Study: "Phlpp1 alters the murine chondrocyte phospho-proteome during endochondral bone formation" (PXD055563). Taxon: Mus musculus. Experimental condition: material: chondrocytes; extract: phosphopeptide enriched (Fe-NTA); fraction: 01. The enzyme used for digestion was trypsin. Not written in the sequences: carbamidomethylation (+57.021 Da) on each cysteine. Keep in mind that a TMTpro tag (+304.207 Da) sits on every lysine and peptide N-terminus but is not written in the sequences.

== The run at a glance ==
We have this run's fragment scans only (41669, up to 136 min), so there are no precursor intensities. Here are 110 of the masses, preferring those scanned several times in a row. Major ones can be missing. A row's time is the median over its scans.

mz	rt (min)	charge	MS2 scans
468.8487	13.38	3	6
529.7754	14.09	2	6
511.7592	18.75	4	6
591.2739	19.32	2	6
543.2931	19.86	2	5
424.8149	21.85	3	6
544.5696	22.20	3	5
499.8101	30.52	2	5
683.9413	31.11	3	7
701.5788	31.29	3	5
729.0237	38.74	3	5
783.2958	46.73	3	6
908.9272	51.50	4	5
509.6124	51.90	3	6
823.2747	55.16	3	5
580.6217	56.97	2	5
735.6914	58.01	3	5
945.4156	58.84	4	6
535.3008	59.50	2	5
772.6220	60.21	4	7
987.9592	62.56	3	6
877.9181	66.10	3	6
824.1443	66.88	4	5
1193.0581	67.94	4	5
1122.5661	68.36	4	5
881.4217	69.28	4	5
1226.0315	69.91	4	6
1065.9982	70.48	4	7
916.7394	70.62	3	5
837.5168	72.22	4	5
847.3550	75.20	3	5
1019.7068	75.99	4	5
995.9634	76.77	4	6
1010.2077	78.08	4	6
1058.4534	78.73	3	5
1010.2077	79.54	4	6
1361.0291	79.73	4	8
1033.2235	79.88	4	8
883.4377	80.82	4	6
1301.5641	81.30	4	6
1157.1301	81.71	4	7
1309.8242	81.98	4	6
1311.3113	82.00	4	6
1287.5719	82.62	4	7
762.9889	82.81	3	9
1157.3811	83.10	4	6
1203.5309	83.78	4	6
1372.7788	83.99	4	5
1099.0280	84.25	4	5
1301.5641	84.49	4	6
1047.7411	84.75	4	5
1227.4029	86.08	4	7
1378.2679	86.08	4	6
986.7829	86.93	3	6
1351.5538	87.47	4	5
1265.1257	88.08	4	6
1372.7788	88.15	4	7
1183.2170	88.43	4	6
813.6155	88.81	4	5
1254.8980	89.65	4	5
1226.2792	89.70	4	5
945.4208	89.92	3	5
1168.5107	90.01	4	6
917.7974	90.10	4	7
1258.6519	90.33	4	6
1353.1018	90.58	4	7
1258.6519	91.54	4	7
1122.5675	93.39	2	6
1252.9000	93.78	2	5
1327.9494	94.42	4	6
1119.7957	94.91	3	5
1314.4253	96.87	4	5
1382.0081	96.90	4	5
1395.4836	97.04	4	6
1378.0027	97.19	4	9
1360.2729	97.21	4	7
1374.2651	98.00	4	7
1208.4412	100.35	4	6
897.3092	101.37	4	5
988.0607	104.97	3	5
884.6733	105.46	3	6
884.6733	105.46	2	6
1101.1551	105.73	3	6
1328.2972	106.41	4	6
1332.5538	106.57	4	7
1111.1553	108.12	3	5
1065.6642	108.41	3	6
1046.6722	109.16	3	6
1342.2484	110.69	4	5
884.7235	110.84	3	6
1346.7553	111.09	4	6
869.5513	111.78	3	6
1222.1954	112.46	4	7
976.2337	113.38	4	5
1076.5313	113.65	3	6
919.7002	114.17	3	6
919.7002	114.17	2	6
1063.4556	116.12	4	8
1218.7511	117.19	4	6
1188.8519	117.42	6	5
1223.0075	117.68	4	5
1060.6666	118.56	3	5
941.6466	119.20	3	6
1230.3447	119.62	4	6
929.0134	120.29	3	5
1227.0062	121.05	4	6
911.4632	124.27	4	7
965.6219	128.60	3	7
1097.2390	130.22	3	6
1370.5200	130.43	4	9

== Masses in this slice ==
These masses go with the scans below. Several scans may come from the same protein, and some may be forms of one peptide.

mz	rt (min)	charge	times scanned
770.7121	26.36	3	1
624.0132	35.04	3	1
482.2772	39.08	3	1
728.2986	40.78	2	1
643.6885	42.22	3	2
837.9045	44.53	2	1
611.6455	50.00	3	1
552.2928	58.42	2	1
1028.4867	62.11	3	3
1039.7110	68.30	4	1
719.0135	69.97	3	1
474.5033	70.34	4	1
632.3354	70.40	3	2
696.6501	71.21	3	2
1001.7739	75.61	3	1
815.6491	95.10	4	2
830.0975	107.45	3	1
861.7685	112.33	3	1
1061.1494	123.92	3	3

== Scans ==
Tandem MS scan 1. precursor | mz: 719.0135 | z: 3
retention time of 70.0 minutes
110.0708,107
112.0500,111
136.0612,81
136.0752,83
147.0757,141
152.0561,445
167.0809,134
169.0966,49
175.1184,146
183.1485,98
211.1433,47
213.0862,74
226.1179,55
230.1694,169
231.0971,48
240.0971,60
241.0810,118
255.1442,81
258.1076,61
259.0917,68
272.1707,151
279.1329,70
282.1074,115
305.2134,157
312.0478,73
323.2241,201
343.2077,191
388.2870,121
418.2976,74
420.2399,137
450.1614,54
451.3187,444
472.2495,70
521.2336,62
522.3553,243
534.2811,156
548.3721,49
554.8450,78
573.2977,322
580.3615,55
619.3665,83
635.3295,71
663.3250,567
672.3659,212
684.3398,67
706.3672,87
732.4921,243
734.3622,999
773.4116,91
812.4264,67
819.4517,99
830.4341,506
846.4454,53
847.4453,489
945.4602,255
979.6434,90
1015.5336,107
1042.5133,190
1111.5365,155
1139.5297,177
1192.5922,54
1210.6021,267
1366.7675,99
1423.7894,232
What each peak is:
mz,ion
175.1184,y1 +R
272.1707,y2 +P
343.2077,y3 +A
472.2495,y4 +E
573.2977,y5 +T
672.3659,y6 +V
773.4116,y7 +T
830.4341,y8 +G
945.4602,y9 +D
1042.5133,y10 +P
420.2399,b1 +D
534.2811,b3 +GG
663.3250,b4 +E
734.3622,b5 +A
847.4453,b6 +L
255.1442,y2-NH3
812.4264,y8-H2O
1111.5365,y11-H3PO4
1210.6021,y12-H3PO4
1015.5336,b8-H3PO4
635.3295,a4
706.3672,a5
819.4517,a6
169.0966,int. AP
213.0862,int. PD
231.0971,int. TE
240.0971,int. GEA-H2O
258.1076,int. GEA
305.2134,intact tag
Leading candidate: DGGEALVS(ph)PDGTVTEAPR
Posterior probability: 0.99
Lower-ranked matches: n/a
From: Putative adenosylhomocysteinase 3 (Ahcyl2, Q68FL4)

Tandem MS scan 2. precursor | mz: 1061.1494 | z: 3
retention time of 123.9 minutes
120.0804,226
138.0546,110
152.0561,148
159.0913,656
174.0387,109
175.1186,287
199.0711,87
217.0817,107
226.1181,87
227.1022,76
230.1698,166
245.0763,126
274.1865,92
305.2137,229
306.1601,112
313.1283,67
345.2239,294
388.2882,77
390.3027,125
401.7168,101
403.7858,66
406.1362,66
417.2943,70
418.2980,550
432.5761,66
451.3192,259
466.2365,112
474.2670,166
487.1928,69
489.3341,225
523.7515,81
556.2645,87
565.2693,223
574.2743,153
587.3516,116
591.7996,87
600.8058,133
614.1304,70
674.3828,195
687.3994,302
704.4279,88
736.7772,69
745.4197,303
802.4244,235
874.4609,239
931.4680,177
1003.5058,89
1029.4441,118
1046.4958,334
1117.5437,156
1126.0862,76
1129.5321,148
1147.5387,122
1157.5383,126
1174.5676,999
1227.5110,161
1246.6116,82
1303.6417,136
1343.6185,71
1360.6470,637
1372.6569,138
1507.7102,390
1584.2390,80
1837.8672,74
What each peak is:
mz,ion
175.1186,y1 +R
274.1865,y2 +V
345.2239,y3 +A
474.2670,y4 +E
587.3516,y5 +L
674.3828,y6 +S
745.4197,y7 +A
874.4609,y8 +E
1003.5058,y9 +E
1117.5437,y10 +N
1174.5676,y11 +G
1360.6470,y12 +W
1507.7102,y13 +F
418.2980,b1 +I
489.3341,b2 +A
1029.4441,b6
1157.5383,y11-NH3
1343.6185,y12-NH3
687.3994,b4-H3PO4
802.4244,b5-H3PO4
931.4680,b6-H3PO4
1046.4958,b7-H3PO4
1147.5387,b8-H3PO4
1227.5110,b8-H2O
1246.6116,b9-H3PO4
1303.6417,b10-H3PO4
390.3027,a1
199.0711,int. DT-H2O
217.0817,int. DT
245.0763,int. ED
487.1928,int. WGNE
120.0804,immonium F
159.0913,immonium W
305.2137,intact tag
Leading candidate: IAS(ph)EDEDTVGSWFWGNEEASLEAVR
Posterior probability: 0.99
Lower-ranked matches: n/a
From: G-protein coupled receptor-associated sorting protein 1 (Gprasp1, Q5U4C1)

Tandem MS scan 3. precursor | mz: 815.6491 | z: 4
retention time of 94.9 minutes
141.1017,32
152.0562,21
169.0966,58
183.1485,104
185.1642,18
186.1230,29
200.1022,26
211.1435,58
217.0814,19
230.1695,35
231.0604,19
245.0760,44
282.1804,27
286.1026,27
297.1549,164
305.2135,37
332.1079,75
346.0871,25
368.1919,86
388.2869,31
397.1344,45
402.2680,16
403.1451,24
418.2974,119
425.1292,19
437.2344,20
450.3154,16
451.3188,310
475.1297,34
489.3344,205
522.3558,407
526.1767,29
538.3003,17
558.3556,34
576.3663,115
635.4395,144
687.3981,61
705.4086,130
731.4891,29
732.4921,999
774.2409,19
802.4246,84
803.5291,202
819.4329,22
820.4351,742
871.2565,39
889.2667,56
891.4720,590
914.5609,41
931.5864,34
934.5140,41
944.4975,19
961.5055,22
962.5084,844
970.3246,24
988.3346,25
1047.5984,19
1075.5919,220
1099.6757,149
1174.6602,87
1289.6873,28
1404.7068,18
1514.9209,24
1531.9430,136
What each peak is:
mz,ion
451.3188,y1 +K
522.3558,y2 +A
635.4395,y3 +L
732.4921,y4 +P
803.5291,y5 +A
402.2680,y5++
931.5864,y6 +Q
1099.6757,y8 +PA
418.2974,b1 +L
489.3344,b2 +A
576.3663,b3 +S
705.4086,b4 +E
820.4351,b5 +D
891.4720,b6 +A
962.5084,b7 +A
1075.5919,b8 +L
1174.6602,b9 +V
1289.6873,b10 +D
1404.7068,b11 +D
914.5609,y6-NH3
558.3556,b3-H2O
687.3981,b4-H2O
802.4246,b5-H2O
944.4975,b7-H2O
934.5140,a7
1047.5984,a8
141.1017,int. PA-CO
169.0966,int. PA
183.1485,int. PL-CO
200.1022,int. AQ
211.1435,int. PL
217.0814,int. SE
231.0604,int. DD
245.0760,int. ED
282.1804,int. APL
297.1549,int. PAQ
332.1079,int. SED
346.0871,int. DDD
368.1919,int. PAQA
403.1451,int. ASED
475.1297,int. DDDE
305.2135,intact tag
Leading candidate: LASEDAALVDDDEESDT(ph)PAQAPLAK
Posterior probability: 0.65
Lower-ranked matches: LASEDAALVDDDEES(ph)DTPAQAPLAK (prob. 0.35)
From: Coiled-coil and C2 domain-containing protein 1B (Cc2d1b, Q8BRN9)

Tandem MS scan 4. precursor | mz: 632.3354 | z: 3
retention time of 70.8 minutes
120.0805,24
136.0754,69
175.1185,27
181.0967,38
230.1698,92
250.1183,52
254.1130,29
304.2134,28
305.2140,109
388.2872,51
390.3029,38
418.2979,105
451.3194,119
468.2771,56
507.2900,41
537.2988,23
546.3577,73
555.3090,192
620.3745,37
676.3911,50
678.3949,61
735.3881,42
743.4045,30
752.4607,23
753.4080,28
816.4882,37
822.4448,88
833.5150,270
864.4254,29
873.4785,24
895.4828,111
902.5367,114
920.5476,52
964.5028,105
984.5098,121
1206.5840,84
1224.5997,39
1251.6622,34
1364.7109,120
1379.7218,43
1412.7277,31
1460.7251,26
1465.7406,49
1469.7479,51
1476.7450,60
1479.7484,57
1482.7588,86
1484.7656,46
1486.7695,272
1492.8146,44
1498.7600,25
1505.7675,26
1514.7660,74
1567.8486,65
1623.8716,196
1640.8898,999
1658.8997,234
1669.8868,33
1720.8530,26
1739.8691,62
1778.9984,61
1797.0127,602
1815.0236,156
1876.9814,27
What each peak is:
mz,ion
451.3194,y1 +K
304.2134,y2++ +R
833.5150,y4 +PE
418.2979,b1 +L
546.3577,b2 +Q
895.4828,b5 +SFD
816.4882,y4-NH3
902.5367,y5-H3PO4
1251.6622,y8-H3PO4
1379.7218,y9-H3PO4
964.5028,b6-H3PO4
390.3029,a1
120.0805,immonium F
305.2140,intact tag
Leading candidate: LQSFDS(ph)PERK
Posterior probability: 0.95
Lower-ranked matches: n/a
From: RNA binding motif protein 6 (Rbm6, S4R1W5)

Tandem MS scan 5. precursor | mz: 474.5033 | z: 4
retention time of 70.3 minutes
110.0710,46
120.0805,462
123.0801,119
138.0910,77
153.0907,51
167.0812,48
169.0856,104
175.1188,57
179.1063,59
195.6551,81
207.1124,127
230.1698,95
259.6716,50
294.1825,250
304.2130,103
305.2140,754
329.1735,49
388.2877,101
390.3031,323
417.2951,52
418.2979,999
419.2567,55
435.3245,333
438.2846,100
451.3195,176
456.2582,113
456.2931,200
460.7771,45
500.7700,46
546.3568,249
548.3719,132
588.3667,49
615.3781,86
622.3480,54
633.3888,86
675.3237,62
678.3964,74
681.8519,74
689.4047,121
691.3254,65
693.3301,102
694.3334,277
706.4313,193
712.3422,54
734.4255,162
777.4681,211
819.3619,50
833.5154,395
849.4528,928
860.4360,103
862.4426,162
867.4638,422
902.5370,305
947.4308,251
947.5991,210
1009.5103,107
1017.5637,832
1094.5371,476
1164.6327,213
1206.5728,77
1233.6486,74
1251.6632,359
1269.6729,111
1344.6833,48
Same neutral mass as scan 4, at another charge and at about the same time. The peaks in common include scan 4's b1, b2, y1, y2++ and y4.
What each peak is:
mz,ion
451.3195,y1 +K
304.2130,y2++ +R
833.5154,y4 +PE
675.3237,y8++
418.2979,b1 +L
546.3568,b2 +Q
633.3888,b3 +S
902.5370,y5-H3PO4
1017.5637,y6-H3PO4
1164.6327,y7-H3PO4
1251.6632,y8-H3PO4
615.3781,b3-H2O
390.3031,a1
120.0805,immonium F
305.2140,intact tag
Leading candidate: LQSFDS(ph)PERK
Posterior probability: 0.98
Lower-ranked matches: n/a
From: RNA binding motif protein 6 (Rbm6, S4R1W5)

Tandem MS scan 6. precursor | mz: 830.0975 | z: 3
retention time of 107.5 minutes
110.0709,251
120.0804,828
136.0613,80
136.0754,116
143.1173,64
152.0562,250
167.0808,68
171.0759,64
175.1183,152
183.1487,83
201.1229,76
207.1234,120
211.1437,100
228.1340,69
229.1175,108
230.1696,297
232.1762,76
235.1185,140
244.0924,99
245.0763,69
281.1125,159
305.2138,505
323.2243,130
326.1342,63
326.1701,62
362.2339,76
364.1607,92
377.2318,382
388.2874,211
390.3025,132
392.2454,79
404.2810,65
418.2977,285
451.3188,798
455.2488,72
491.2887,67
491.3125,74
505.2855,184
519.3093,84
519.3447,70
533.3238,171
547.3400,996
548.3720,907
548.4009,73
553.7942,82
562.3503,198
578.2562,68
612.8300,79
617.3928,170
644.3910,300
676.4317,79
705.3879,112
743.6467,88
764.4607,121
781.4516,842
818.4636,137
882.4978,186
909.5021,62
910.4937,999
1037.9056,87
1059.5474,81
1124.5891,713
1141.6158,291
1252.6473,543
What each peak is:
mz,ion
451.3188,y1 +K
548.3720,y2 +P
418.2977,b1 +L
547.3400,b2 +E
644.3910,b3 +P
781.4516,b4 +H
910.4937,b5 +E
505.2855,b6++ +V
1124.5891,b7 +D
1252.6473,b8 +Q
617.3928,y3-H3PO4
764.4607,y4-H3PO4
553.7942,b7-H2O++
390.3025,a1
519.3447,a2
882.4978,a5
201.1229,int. EV-CO
207.1234,int. PH-CO
228.1340,int. LN
229.1175,int. EV
235.1185,int. PH
244.0924,int. DQ
364.1607,int. EPH
578.2562,int. PHEVD
110.0709,immonium H
120.0804,immonium F
305.2138,intact tag
Leading candidate: LEPHEVDQFLNFS(ph)PK
Posterior probability: 0.99
Lower-ranked matches: n/a
From: Cyclic AMP-responsive element-binding protein 3-like protein 2 (Creb3l2, Q8BH52)

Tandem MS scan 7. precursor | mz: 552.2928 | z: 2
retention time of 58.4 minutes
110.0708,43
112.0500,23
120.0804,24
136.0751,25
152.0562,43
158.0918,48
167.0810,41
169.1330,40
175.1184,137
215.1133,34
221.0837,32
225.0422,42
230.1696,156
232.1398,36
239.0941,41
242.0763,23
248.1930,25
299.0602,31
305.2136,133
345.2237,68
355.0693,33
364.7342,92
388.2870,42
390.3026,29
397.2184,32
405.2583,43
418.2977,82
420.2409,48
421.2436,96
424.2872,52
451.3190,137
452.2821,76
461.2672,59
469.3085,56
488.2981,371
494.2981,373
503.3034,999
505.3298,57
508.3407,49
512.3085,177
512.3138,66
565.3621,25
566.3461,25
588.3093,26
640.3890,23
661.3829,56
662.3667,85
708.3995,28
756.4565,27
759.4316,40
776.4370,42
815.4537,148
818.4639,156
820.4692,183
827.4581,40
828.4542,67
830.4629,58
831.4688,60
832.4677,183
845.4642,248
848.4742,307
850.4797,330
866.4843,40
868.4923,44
What each peak is:
mz,ion
175.1184,y1 +R
232.1398,y2 +G
345.2237,y3 +L
418.2977,b1 +L
505.3298,b2 +S
158.0918,y1-NH3
215.1133,y2-NH3
588.3093,y6-H3PO4
661.3829,b4-H3PO4
390.3026,a1
503.3034,precursor-H3PO4++
305.2136,intact tag
Leading candidate: LSS(ph)SLGR
Posterior probability: 0.30
Lower-ranked matches: ISS(ph)SLGR (prob. 0.30); LSSS(ph)LGR (prob. 0.30)
From: Rhotekin (Rtkn, Q8C6B2)

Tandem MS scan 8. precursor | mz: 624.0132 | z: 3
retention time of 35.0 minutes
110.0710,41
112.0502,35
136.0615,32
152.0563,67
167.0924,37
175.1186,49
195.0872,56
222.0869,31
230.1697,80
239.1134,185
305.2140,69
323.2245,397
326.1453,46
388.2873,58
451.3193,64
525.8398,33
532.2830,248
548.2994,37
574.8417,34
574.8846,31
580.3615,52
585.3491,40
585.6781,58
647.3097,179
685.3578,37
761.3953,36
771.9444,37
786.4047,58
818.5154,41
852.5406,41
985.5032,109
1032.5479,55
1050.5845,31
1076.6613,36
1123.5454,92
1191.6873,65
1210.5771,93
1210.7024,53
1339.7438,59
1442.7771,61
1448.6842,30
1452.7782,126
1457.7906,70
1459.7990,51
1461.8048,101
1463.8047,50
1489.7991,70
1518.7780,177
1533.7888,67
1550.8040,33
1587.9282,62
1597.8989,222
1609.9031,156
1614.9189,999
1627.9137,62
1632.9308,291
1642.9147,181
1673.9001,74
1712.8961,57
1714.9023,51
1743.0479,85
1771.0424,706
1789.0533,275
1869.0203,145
What each peak is:
mz,ion
451.3193,y1 +K
580.3615,y2 +E
852.5406,b2 +KD
305.2140,intact tag
Leading candidate: KDRS(ph)DEK
Posterior probability: 0.90
Lower-ranked matches: n/a
From: RNA-binding protein with serine-rich domain 1 (Rnps1, Q99M28)

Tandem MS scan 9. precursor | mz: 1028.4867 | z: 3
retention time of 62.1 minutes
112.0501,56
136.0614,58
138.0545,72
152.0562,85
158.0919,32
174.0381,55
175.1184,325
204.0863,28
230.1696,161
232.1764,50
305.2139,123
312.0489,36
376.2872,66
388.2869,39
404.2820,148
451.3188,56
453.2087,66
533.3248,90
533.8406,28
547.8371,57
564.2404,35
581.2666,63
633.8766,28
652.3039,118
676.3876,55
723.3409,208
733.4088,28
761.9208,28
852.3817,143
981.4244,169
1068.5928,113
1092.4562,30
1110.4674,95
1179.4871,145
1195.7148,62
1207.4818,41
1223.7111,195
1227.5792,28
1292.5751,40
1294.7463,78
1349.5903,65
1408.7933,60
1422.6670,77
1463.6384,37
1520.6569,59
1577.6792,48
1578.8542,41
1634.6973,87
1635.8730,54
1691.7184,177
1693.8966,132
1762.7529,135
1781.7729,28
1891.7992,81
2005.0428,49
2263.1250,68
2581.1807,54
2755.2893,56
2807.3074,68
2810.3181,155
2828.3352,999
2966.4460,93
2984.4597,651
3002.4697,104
What each peak is:
mz,ion
175.1184,y1 +R
453.2087,y3 +YD
581.2666,y4 +Q
652.3039,y5 +A
723.3409,y6 +A
852.3817,y7 +E
981.4244,y8 +E
1110.4674,y9 +E
404.2820,b1 +V
533.3248,b2 +E
547.8371,b4++ +KE
1223.7111,b5 +E
1294.7463,b6 +A
676.3876,b7++ +G
1408.7933,b8 +G
733.4088,b9++ +G
761.9208,b10++ +G
1693.8966,b13 +GGG
158.0919,y1-NH3
564.2404,y4-NH3
1092.4562,y9-H2O
1179.4871,y10-H3PO4
1292.5751,y11-H3PO4
1349.5903,y12-H3PO4
1463.6384,y14-H3PO4
1520.6569,y15-H3PO4
1577.6792,y16-H3PO4
1634.6973,y17-H3PO4
1691.7184,y18-H3PO4
1762.7529,y19-H3PO4
1891.7992,y20-H3PO4
2005.0428,b16-H3PO4
2263.1250,b18-H3PO4
376.2872,a1
1195.7148,a5
305.2139,intact tag
Leading candidate: VEKEEAGGGGGGGIS(ph)EEEAAQYDR
Posterior probability: 0.99
Lower-ranked matches: n/a
From: SUMO-activating enzyme subunit 1 (Sae1, Q9R1T2)

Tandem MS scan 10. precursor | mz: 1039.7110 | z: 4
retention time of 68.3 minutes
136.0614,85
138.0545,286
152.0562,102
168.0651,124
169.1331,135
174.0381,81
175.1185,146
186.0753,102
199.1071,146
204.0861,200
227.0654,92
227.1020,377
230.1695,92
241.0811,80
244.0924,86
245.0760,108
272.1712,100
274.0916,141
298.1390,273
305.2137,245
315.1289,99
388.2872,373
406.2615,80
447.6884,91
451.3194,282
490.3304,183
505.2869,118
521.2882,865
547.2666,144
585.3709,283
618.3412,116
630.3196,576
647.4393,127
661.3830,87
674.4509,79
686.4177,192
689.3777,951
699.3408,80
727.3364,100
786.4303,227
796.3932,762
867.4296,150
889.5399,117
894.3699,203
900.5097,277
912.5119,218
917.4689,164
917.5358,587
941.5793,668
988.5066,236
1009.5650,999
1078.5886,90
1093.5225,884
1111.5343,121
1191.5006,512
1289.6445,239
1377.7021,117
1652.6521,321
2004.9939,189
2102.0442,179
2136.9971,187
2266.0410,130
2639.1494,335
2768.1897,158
What each peak is:
mz,ion
175.1185,y1 +R
630.3196,y5
894.3699,y7 +PS(ph)
447.6884,y7++
1191.5006,y10 +PEA
406.2615,b1 +T
521.2882,b2 +D
618.3412,b3 +P
689.3777,b4 +A
786.4303,b5 +P
917.4689,b6 +M
988.5066,b7 +A
699.3408,y6-H3PO4
796.3932,y7-H3PO4
867.4296,y8-H3PO4
1093.5225,y10-H3PO4
547.2666,y10-H3PO4++
1289.6445,y12-H3PO4
661.3830,a4
199.1071,int. PT
227.0654,int. ED-H2O
227.1020,int. EP
245.0760,int. ED
298.1390,int. PEA
505.2869,int. PPPRG
305.2137,intact tag
Leading candidate: TDPAPMAPPPRGEEEEEEEEDEPVPEAPS(ph)PTQER
Posterior probability: 0.90
Lower-ranked matches: n/a
From: CAP-Gly domain-containing linker protein 3 (Clip3, B9EHT4)

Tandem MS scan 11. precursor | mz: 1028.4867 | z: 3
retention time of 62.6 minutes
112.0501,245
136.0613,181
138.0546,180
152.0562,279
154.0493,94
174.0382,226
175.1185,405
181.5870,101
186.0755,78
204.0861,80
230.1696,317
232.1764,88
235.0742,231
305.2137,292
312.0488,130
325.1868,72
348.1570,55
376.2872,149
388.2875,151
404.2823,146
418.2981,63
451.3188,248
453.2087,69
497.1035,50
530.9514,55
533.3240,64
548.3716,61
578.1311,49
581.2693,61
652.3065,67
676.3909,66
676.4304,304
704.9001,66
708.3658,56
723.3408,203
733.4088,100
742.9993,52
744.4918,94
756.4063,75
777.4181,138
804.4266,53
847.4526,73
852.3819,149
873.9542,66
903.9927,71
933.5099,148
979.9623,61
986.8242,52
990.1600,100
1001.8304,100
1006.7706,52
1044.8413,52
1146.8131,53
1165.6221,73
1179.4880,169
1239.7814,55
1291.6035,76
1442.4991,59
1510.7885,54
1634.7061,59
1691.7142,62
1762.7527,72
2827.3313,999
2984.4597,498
Same precursor as scan 9 and at about the same time. Recurring here: that scan's b7++, b9++, y1, y3, y4, y5, y6 and y7.
What each peak is:
mz,ion
175.1185,y1 +R
453.2087,y3 +YD
581.2693,y4 +Q
652.3065,y5 +A
723.3408,y6 +A
852.3819,y7 +E
404.2823,b1 +V
533.3240,b2 +E
676.3909,b7++
704.9001,b8++ +G
733.4088,b9++ +G
847.4526,b13++
903.9927,b14++ +I
1179.4880,y10-H3PO4
1634.7061,y17-H3PO4
1691.7142,y18-H3PO4
1762.7527,y19-H3PO4
1291.6035,y23-H3PO4++
376.2872,a1
305.2137,intact tag
Leading candidate: VEKEEAGGGGGGGIS(ph)EEEAAQYDR
Posterior probability: 0.99
Lower-ranked matches: n/a
From: SUMO-activating enzyme subunit 1 (Sae1, Q9R1T2)

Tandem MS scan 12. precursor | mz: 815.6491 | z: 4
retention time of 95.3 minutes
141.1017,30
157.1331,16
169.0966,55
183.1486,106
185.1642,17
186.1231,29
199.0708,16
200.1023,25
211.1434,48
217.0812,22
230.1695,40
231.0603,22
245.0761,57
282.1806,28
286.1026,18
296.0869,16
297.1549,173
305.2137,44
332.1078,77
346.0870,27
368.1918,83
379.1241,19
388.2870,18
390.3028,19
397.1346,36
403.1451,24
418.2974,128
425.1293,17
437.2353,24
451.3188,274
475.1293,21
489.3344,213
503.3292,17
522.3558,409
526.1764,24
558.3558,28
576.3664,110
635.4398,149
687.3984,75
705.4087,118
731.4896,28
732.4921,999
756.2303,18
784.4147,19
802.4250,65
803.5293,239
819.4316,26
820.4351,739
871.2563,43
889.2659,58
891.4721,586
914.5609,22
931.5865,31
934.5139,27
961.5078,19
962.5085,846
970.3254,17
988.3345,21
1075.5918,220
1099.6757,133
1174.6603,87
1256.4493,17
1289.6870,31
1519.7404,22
What each peak is:
mz,ion
451.3188,y1 +K
522.3558,y2 +A
635.4398,y3 +L
732.4921,y4 +P
803.5293,y5 +A
931.5865,y6 +Q
1099.6757,y8 +PA
418.2974,b1 +L
489.3344,b2 +A
576.3664,b3 +S
705.4087,b4 +E
820.4351,b5 +D
891.4721,b6 +A
962.5085,b7 +A
1075.5918,b8 +L
1174.6603,b9 +V
1289.6870,b10 +D
1519.7404,b12 +DD
914.5609,y6-NH3
558.3558,b3-H2O
687.3984,b4-H2O
802.4250,b5-H2O
390.3028,a1
934.5139,a7
141.1017,int. PA-CO
169.0966,int. PA
183.1486,int. PL-CO
199.0708,int. SE-H2O
200.1023,int. AQ
211.1434,int. PL
217.0812,int. SE
231.0603,int. DD
245.0761,int. ED
282.1806,int. APL
297.1549,int. PAQ
332.1078,int. SED
346.0870,int. DDD
368.1918,int. PAQA
403.1451,int. ASED
475.1293,int. DDDE
305.2137,intact tag
Leading candidate: LASEDAALVDDDEESDT(ph)PAQAPLAK
Posterior probability: 0.65
Lower-ranked matches: LASEDAALVDDDEES(ph)DTPAQAPLAK (prob. 0.35)
From: Coiled-coil and C2 domain-containing protein 1B (Cc2d1b, Q8BRN9)

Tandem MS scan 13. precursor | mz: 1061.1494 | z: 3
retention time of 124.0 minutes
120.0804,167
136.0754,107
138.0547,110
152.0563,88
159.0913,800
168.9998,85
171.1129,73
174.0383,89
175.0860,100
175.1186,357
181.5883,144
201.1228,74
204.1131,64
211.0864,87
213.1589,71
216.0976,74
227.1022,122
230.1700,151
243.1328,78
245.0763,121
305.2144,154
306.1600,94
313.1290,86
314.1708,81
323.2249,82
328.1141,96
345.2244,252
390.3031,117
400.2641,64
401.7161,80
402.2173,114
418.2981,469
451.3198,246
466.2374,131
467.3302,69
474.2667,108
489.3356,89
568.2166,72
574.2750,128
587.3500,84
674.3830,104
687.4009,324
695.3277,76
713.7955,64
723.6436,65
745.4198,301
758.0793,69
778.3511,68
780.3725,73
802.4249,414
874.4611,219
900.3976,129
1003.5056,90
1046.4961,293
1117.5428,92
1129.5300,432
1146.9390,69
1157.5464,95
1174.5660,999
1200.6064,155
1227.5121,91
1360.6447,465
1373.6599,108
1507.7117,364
The same precursor as scan 2 and at about the same time. Shared peaks include scan 2's y6, y7, y8, y9, y10, y11, y12 and y13.
What each peak is:
mz,ion
175.1186,y1 +R
345.2244,y3 +AV
474.2667,y4 +E
587.3500,y5 +L
674.3830,y6 +S
745.4198,y7 +A
874.4611,y8 +E
1003.5056,y9 +E
1117.5428,y10 +N
1174.5660,y11 +G
1360.6447,y12 +W
1507.7117,y13 +F
418.2981,b1 +I
489.3356,b2 +A
900.3976,b5 +S(ph)ED
1157.5464,y11-NH3
687.4009,b4-H3PO4
802.4249,b5-H3PO4
1046.4961,b7-H3PO4
1227.5121,b8-H2O
390.3031,a1
171.1129,int. AV
201.1228,int. TV
243.1328,int. LE
245.0763,int. ED
314.1708,int. LEA
120.0804,immonium F
159.0913,immonium W
305.2144,intact tag
Leading candidate: IAS(ph)EDEDTVGSWFWGNEEASLEAVR
Posterior probability: 0.99
Lower-ranked matches: n/a
From: G-protein coupled receptor-associated sorting protein 1 (Gprasp1, Q5U4C1)

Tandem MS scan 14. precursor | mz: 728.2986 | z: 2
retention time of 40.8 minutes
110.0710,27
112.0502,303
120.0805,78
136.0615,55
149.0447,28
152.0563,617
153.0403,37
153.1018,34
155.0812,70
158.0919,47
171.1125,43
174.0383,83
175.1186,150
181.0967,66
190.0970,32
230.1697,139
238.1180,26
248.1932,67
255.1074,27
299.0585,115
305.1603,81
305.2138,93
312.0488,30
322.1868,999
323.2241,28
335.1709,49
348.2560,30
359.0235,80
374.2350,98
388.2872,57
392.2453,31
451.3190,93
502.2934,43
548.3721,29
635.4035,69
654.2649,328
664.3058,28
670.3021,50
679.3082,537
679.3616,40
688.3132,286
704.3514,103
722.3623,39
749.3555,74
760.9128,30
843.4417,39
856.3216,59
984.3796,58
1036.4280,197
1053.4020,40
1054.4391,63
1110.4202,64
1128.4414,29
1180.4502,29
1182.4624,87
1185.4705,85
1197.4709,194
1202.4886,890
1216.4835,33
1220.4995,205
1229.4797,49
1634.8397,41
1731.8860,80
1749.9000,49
What each peak is:
mz,ion
175.1186,y1 +R
322.1868,y2 +F
654.2649,y5 +CGD
856.3216,y7 +SD
984.3796,y8 +Q
158.0919,y1-NH3
305.1603,y2-NH3
502.2934,b2-H3PO4
704.3514,b4-H3PO4
1036.4280,b7-H3PO4
679.3082,precursor-H3PO4++
120.0805,immonium F
305.2138,intact tag
Leading candidate: S(ph)QSDCGDFR
Posterior probability: 0.98
Lower-ranked matches: n/a
From: CapZ-interacting protein (Rcsd1, Q3UZA1)

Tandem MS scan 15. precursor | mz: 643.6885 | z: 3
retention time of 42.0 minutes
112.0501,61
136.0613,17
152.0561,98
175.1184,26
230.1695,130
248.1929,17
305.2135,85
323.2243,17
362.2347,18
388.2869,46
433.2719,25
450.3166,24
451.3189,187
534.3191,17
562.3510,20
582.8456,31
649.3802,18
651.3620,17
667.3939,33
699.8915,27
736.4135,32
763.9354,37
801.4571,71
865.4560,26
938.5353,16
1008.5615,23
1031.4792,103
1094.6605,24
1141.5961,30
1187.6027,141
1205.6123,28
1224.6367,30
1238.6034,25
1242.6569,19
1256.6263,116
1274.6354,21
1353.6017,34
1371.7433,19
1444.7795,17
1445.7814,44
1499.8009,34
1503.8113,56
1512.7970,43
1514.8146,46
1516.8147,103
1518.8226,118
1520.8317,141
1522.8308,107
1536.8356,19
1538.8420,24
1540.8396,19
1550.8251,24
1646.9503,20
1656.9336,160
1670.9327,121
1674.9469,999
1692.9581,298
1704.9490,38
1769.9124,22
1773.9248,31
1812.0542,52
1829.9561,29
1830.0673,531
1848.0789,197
What each peak is:
mz,ion
451.3189,y1 +K
667.3939,y3 +SE
362.2347,b1 +G
433.2719,b2 +A
534.3191,b3 +T
562.3510,y2-H2O
649.3802,y3-H2O
736.4135,y4-H3PO4
865.4560,y5-H3PO4
582.8456,b6-H3PO4++
305.2135,intact tag
Leading candidate: GATKES(ph)SEK
Posterior probability: 0.90
Lower-ranked matches: n/a
From: RNA-binding protein with serine-rich domain 1 (Rnps1, Q99M28)

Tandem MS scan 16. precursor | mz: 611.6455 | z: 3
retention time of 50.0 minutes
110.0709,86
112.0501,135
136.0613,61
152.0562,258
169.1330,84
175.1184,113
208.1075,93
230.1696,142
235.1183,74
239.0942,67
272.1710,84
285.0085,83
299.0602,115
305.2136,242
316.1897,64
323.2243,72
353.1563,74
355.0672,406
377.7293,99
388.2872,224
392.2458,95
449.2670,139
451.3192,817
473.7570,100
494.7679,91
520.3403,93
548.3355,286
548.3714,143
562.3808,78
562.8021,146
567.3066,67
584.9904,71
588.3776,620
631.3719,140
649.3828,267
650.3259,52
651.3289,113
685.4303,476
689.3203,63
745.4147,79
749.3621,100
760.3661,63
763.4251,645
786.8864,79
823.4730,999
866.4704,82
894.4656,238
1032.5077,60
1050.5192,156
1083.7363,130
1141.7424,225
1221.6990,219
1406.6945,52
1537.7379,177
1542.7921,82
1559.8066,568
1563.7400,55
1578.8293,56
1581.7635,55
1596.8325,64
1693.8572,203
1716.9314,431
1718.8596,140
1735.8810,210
What each peak is:
mz,ion
451.3192,y1 +K
588.3776,y2 +H
685.4303,y3 +P
392.2458,b1 +S
449.2670,b2 +G
548.3355,b3 +V
649.3828,b4 +T
763.4251,b5 +N
894.4656,b6 +M
377.7293,y4-H3PO4++
631.3719,b4-H2O
745.4147,b5-H2O
1050.5192,b8-H3PO4
520.3403,a3
866.4704,a6
110.0709,immonium H
305.2136,intact tag
Leading candidate: SGVTNMSS(ph)PHK
Posterior probability: 0.95
Lower-ranked matches: n/a
From: TBC1 domain family member 13 (Tbc1d13, Q8R3D1)

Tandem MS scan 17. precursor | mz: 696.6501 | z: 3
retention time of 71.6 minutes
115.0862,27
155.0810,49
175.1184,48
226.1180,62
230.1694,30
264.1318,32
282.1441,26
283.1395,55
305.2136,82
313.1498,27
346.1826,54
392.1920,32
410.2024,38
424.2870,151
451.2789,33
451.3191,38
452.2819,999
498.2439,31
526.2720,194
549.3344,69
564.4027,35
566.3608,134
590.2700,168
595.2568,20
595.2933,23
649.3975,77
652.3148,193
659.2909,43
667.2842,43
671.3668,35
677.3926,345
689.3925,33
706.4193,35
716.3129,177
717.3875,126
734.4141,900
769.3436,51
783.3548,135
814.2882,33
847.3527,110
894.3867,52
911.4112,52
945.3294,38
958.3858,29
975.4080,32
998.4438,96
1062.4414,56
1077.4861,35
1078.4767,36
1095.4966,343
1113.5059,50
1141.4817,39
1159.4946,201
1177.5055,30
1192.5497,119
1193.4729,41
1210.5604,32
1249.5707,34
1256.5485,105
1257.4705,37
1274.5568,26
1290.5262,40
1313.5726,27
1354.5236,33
What each peak is:
mz,ion
175.1184,y1 +R
346.1826,y3 +GN
590.2700,y5 +PM(ox)
814.2882,y7 +GS(ph)
945.3294,y8 +M
1257.4705,y11 +PSQ
1354.5236,y12 +P
452.2819,b1 +F
549.3344,b2 +P
677.3926,b3 +Q
734.4141,b4 +G
526.2720,y5-CH4SO
659.2909,y6-H3PO4
716.3129,y7-H3PO4
847.3527,y8-H3PO4
975.4080,y9-H3PO4
1062.4414,y10-H3PO4
1159.4946,y11-H3PO4
1193.4729,y11-CH4SO
1256.5485,y12-H3PO4
1290.5262,y12-CH4SO
1313.5726,y13-H3PO4
717.3875,b4-NH3
424.2870,a1
649.3975,a3
706.4193,a4
155.0810,int. GP
226.1180,int. PQ
264.1318,int. PPS-H2O
282.1441,int. PPS
283.1395,int. PQG
313.1498,int. PSQ
410.2024,int. PPSQ
305.2136,intact tag
Leading candidate: FPQGPPSQMGS(ph)PM(ox)GNR
Posterior probability: 0.99
Lower-ranked matches: n/a
From: Paraspeckle component 1 (Pspc1, Q8R326)

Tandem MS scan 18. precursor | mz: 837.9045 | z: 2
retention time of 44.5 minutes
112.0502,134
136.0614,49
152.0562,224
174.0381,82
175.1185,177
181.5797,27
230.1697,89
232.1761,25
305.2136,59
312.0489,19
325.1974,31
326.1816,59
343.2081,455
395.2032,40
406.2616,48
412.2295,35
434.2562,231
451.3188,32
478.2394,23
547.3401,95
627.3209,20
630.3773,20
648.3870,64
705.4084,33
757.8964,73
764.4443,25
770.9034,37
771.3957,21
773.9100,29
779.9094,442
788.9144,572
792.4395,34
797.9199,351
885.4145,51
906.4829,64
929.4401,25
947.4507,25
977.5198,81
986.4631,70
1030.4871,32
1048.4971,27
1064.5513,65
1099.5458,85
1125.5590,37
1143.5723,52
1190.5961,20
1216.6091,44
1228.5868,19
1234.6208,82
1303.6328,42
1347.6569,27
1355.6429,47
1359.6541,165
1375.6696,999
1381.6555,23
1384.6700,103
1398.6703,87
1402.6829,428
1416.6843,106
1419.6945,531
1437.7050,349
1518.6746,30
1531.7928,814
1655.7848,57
What each peak is:
mz,ion
175.1185,y1 +R
343.2081,y3 +PA
434.2562,b1 +E
547.3401,b2 +L
648.3870,b3 +T
705.4084,b4 +G
792.4395,b5 +S
906.4829,b6 +N
977.5198,b7 +A
1064.5513,b8 +S
325.1974,y3-H2O
326.1816,y3-NH3
412.2295,y4-H3PO4
929.4401,y10-H3PO4
1030.4871,y11-H3PO4
1143.5723,y12-H3PO4
630.3773,b3-H2O
1234.6208,b10-H3PO4
406.2616,a1
764.4443,a5
788.9144,precursor-H3PO4++
305.2136,intact tag
Leading candidate: ELTGSNASTS(ph)PAR
Posterior probability: 0.98
Lower-ranked matches: n/a
From: Bromodomain adjacent to zinc finger domain protein 2A (Baz2a, Q91YE5)

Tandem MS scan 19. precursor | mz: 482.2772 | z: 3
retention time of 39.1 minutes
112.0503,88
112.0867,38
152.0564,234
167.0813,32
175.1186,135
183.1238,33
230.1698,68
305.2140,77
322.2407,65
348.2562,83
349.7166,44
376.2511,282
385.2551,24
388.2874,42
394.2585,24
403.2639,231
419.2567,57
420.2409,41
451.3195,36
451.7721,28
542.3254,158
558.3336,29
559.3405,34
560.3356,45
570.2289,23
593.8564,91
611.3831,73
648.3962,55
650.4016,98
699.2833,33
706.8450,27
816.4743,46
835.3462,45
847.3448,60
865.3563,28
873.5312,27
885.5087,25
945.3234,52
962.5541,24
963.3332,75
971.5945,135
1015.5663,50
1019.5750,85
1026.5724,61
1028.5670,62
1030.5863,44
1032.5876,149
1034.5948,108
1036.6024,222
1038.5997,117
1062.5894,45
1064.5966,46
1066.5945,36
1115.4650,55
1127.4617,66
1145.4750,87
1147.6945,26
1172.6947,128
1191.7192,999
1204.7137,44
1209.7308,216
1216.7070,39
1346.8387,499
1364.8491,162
What each peak is:
mz,ion
175.1186,y1 +R
403.2639,y4++ +PTK
376.2511,b1 +A
394.2585,y4-H2O++
971.5945,y6-H3PO4
542.3254,b3-H3PO4
348.2562,a1
112.0867,immonium R-NH3
305.2140,intact tag
Leading candidate: APS(ph)PTKR
Posterior probability: 0.70
Lower-ranked matches: APSPT(ph)KR (prob. 0.20)
From: RNA-binding protein with serine-rich domain 1 (Rnps1, Q99M28)

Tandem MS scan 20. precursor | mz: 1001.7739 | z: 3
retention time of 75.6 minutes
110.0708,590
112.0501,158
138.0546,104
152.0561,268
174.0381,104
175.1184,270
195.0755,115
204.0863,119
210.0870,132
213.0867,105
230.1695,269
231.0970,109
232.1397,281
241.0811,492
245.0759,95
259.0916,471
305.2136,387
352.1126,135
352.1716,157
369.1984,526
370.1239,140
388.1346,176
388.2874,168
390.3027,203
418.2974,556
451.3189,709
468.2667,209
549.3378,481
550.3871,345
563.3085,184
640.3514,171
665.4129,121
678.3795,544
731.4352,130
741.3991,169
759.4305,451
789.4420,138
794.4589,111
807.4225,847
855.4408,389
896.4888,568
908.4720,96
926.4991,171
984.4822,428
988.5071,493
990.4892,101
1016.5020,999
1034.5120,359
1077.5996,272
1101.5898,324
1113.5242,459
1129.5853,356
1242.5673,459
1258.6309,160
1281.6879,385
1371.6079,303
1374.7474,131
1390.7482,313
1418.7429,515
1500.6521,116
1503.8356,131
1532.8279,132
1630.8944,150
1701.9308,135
What each peak is:
mz,ion
175.1184,y1 +R
232.1397,y2 +G
369.1984,y3 +H
468.2667,y4 +V
640.3514,y6 +TA
741.3991,y7 +T
855.4408,y8 +N
984.4822,y9 +E
1113.5242,y10 +E
1242.5673,y11 +E
1371.6079,y12 +E
1500.6521,y13 +E
418.2974,b1 +I
549.3378,b2 +M
678.3795,b3 +E
807.4225,b4 +E
908.4720,b5 +T
352.1716,y3-NH3
1034.5120,b7-H3PO4
390.3027,a1
213.0867,int. ET-H2O
231.0970,int. ET
241.0811,int. EE-H2O
259.0916,int. EE
370.1239,int. EEE-H2O
388.1346,int. EEE
110.0708,immonium H
305.2136,intact tag
Leading candidate: IMEETS(ph)GIEEEEEEENTTAVHGR
Posterior probability: 0.95
Lower-ranked matches: n/a
From: Bromodomain adjacent to zinc finger domain protein 2A (Baz2a, Q91YE5)

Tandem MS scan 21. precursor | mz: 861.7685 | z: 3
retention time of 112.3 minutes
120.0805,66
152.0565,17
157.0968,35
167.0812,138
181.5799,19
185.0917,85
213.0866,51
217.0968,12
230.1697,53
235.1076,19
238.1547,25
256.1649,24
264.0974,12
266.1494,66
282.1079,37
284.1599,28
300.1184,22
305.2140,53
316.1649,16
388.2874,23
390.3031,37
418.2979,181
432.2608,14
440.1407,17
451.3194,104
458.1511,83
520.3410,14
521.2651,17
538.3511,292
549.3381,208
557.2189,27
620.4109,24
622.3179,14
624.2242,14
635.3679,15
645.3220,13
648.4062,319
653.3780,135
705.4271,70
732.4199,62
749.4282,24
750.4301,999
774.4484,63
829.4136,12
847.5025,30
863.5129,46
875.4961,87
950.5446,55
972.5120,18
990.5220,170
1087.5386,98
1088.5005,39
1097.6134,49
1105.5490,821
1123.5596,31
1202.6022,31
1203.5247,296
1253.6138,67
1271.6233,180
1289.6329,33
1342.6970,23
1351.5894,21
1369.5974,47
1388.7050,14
What each peak is:
mz,ion
451.3194,y1 +K
538.3511,y2 +S
653.3780,y3 +D
750.4301,y4 +P
863.5129,y5 +L
432.2608,y5++
950.5446,y6 +S
1097.6134,y7 +F
418.2979,b1 +I
549.3381,b2 +M
648.4062,b3 +V
705.4271,b4 +G
1088.5005,b7 +S(ph)TD
1203.5247,b8 +D
520.3410,y2-H2O
635.3679,y3-H2O
732.4199,y4-H2O
774.4484,b5-H3PO4
875.4961,b6-H3PO4
990.5220,b7-H3PO4
1105.5490,b8-H3PO4
1202.6022,b9-H3PO4
1289.6329,b10-H3PO4
1369.5974,b10-H2O
1388.7050,b11-H3PO4
390.3031,a1
620.4109,a3
157.0968,int. VG
167.0812,int. PS-H2O
185.0917,int. PS
213.0866,int. DP
217.0968,int. FS-H2O
235.1076,int. FS
266.1494,int. PSV-H2O
282.1079,int. DPS-H2O
284.1599,int. PSV
300.1184,int. DPS
120.0805,immonium F
305.2140,intact tag
Leading candidate: IMVGS(ph)TDDPSVFSLPDSK
Posterior probability: 0.85
Lower-ranked matches: IMVGST(ph)DDPSVFSLPDSK (prob. 0.15)
From: 5'-AMP-activated protein kinase subunit beta-2 (Prkab2, Q6PAM0)

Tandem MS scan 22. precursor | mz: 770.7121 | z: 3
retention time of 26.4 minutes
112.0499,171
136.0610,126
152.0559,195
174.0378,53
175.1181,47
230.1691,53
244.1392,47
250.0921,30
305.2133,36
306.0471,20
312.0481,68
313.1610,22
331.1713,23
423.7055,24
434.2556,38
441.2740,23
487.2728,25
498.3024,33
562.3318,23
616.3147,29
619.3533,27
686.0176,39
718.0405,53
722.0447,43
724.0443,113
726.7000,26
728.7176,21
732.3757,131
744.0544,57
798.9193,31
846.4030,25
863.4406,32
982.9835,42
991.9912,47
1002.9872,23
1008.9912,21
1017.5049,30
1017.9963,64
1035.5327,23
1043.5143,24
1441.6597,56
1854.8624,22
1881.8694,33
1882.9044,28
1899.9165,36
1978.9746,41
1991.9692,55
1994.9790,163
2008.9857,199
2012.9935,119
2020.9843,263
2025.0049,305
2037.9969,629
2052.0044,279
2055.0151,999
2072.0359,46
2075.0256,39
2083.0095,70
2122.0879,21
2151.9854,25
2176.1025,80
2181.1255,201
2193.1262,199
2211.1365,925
What each peak is:
mz,ion
175.1181,y1 +R
434.2556,b1 +E
498.3024,b3++ +KE
562.3318,b4++ +Q
619.3533,b5++ +N
798.9193,b8++ +ETE
863.4406,b9++ +E
244.1392,y2-H3PO4
331.1713,y3-H3PO4
487.2728,y4-H3PO4
616.3147,y5-H3PO4
846.4030,y7-H3PO4
423.7055,y7-H3PO4++
305.2133,intact tag
Leading candidate: EKEQNETEERSS(ph)R
Posterior probability: 0.60
Lower-ranked matches: EKEQNETEERS(ph)SR (prob. 0.35)
From: Zinc finger protein 638 (Znf638, Q61464)

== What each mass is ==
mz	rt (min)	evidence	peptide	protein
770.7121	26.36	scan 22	EKEQNETEERSS(ph)R (site uncertain)	Znf638
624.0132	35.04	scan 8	KDRS(ph)DEK	Rnps1
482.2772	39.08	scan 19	APS(ph)PTKR (site uncertain)	Rnps1
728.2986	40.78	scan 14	S(ph)QSDCGDFR	Rcsd1
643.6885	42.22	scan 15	GATKES(ph)SEK	Rnps1
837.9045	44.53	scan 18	ELTGSNASTS(ph)PAR	Baz2a
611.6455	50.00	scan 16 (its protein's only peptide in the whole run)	SGVTNMSS(ph)PHK	Tbc1d13 (rests on one peptide)
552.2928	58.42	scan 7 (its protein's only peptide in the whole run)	LSS(ph)SLGR (site uncertain)	Rtkn (rests on one peptide)
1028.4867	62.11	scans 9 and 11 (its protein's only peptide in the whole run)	VEKEEAGGGGGGGIS(ph)EEEAAQYDR	Sae1 (rests on one peptide)
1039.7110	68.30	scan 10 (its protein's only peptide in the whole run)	TDPAPMAPPPRGEEEEEEEEDEPVPEAPS(ph)PTQER	Clip3 (rests on one peptide)
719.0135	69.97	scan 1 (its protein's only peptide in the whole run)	DGGEALVS(ph)PDGTVTEAPR	Ahcyl2 (rests on one peptide)
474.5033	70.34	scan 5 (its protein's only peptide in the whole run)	LQSFDS(ph)PERK	Rbm6 (rests on one peptide)
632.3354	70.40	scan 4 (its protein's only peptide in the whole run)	LQSFDS(ph)PERK	Rbm6 (rests on one peptide)
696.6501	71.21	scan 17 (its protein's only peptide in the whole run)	FPQGPPSQMGS(ph)PM(ox)GNR	Pspc1 (rests on one peptide)
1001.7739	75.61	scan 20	IMEETS(ph)GIEEEEEEENTTAVHGR	Baz2a
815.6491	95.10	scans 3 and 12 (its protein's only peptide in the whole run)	LASEDAALVDDDEESDT(ph)PAQAPLAK (site uncertain)	Cc2d1b (rests on one peptide)
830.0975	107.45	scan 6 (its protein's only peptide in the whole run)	LEPHEVDQFLNFS(ph)PK	Creb3l2 (rests on one peptide)
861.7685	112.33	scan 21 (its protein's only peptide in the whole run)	IMVGS(ph)TDDPSVFSLPDSK (site uncertain)	Prkab2 (rests on one peptide)
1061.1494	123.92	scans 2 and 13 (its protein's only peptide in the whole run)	IAS(ph)EDEDTVGSWFWGNEEASLEAVR	Gprasp1 (rests on one peptide)

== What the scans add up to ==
- Scans 8, 15 and 19: 3 peptides of RNA-binding protein with serine-rich domain 1 (Rnps1, Q99M28). These scans cover residues 25-38 and 47-55 of its 305 residues.
- Scans 18 and 20: 2 peptides of Bromodomain adjacent to zinc finger domain protein 2A (Baz2a, Q91YE5). These scans cover residues 1037-1059 and 1165-1177 of its 1889 residues.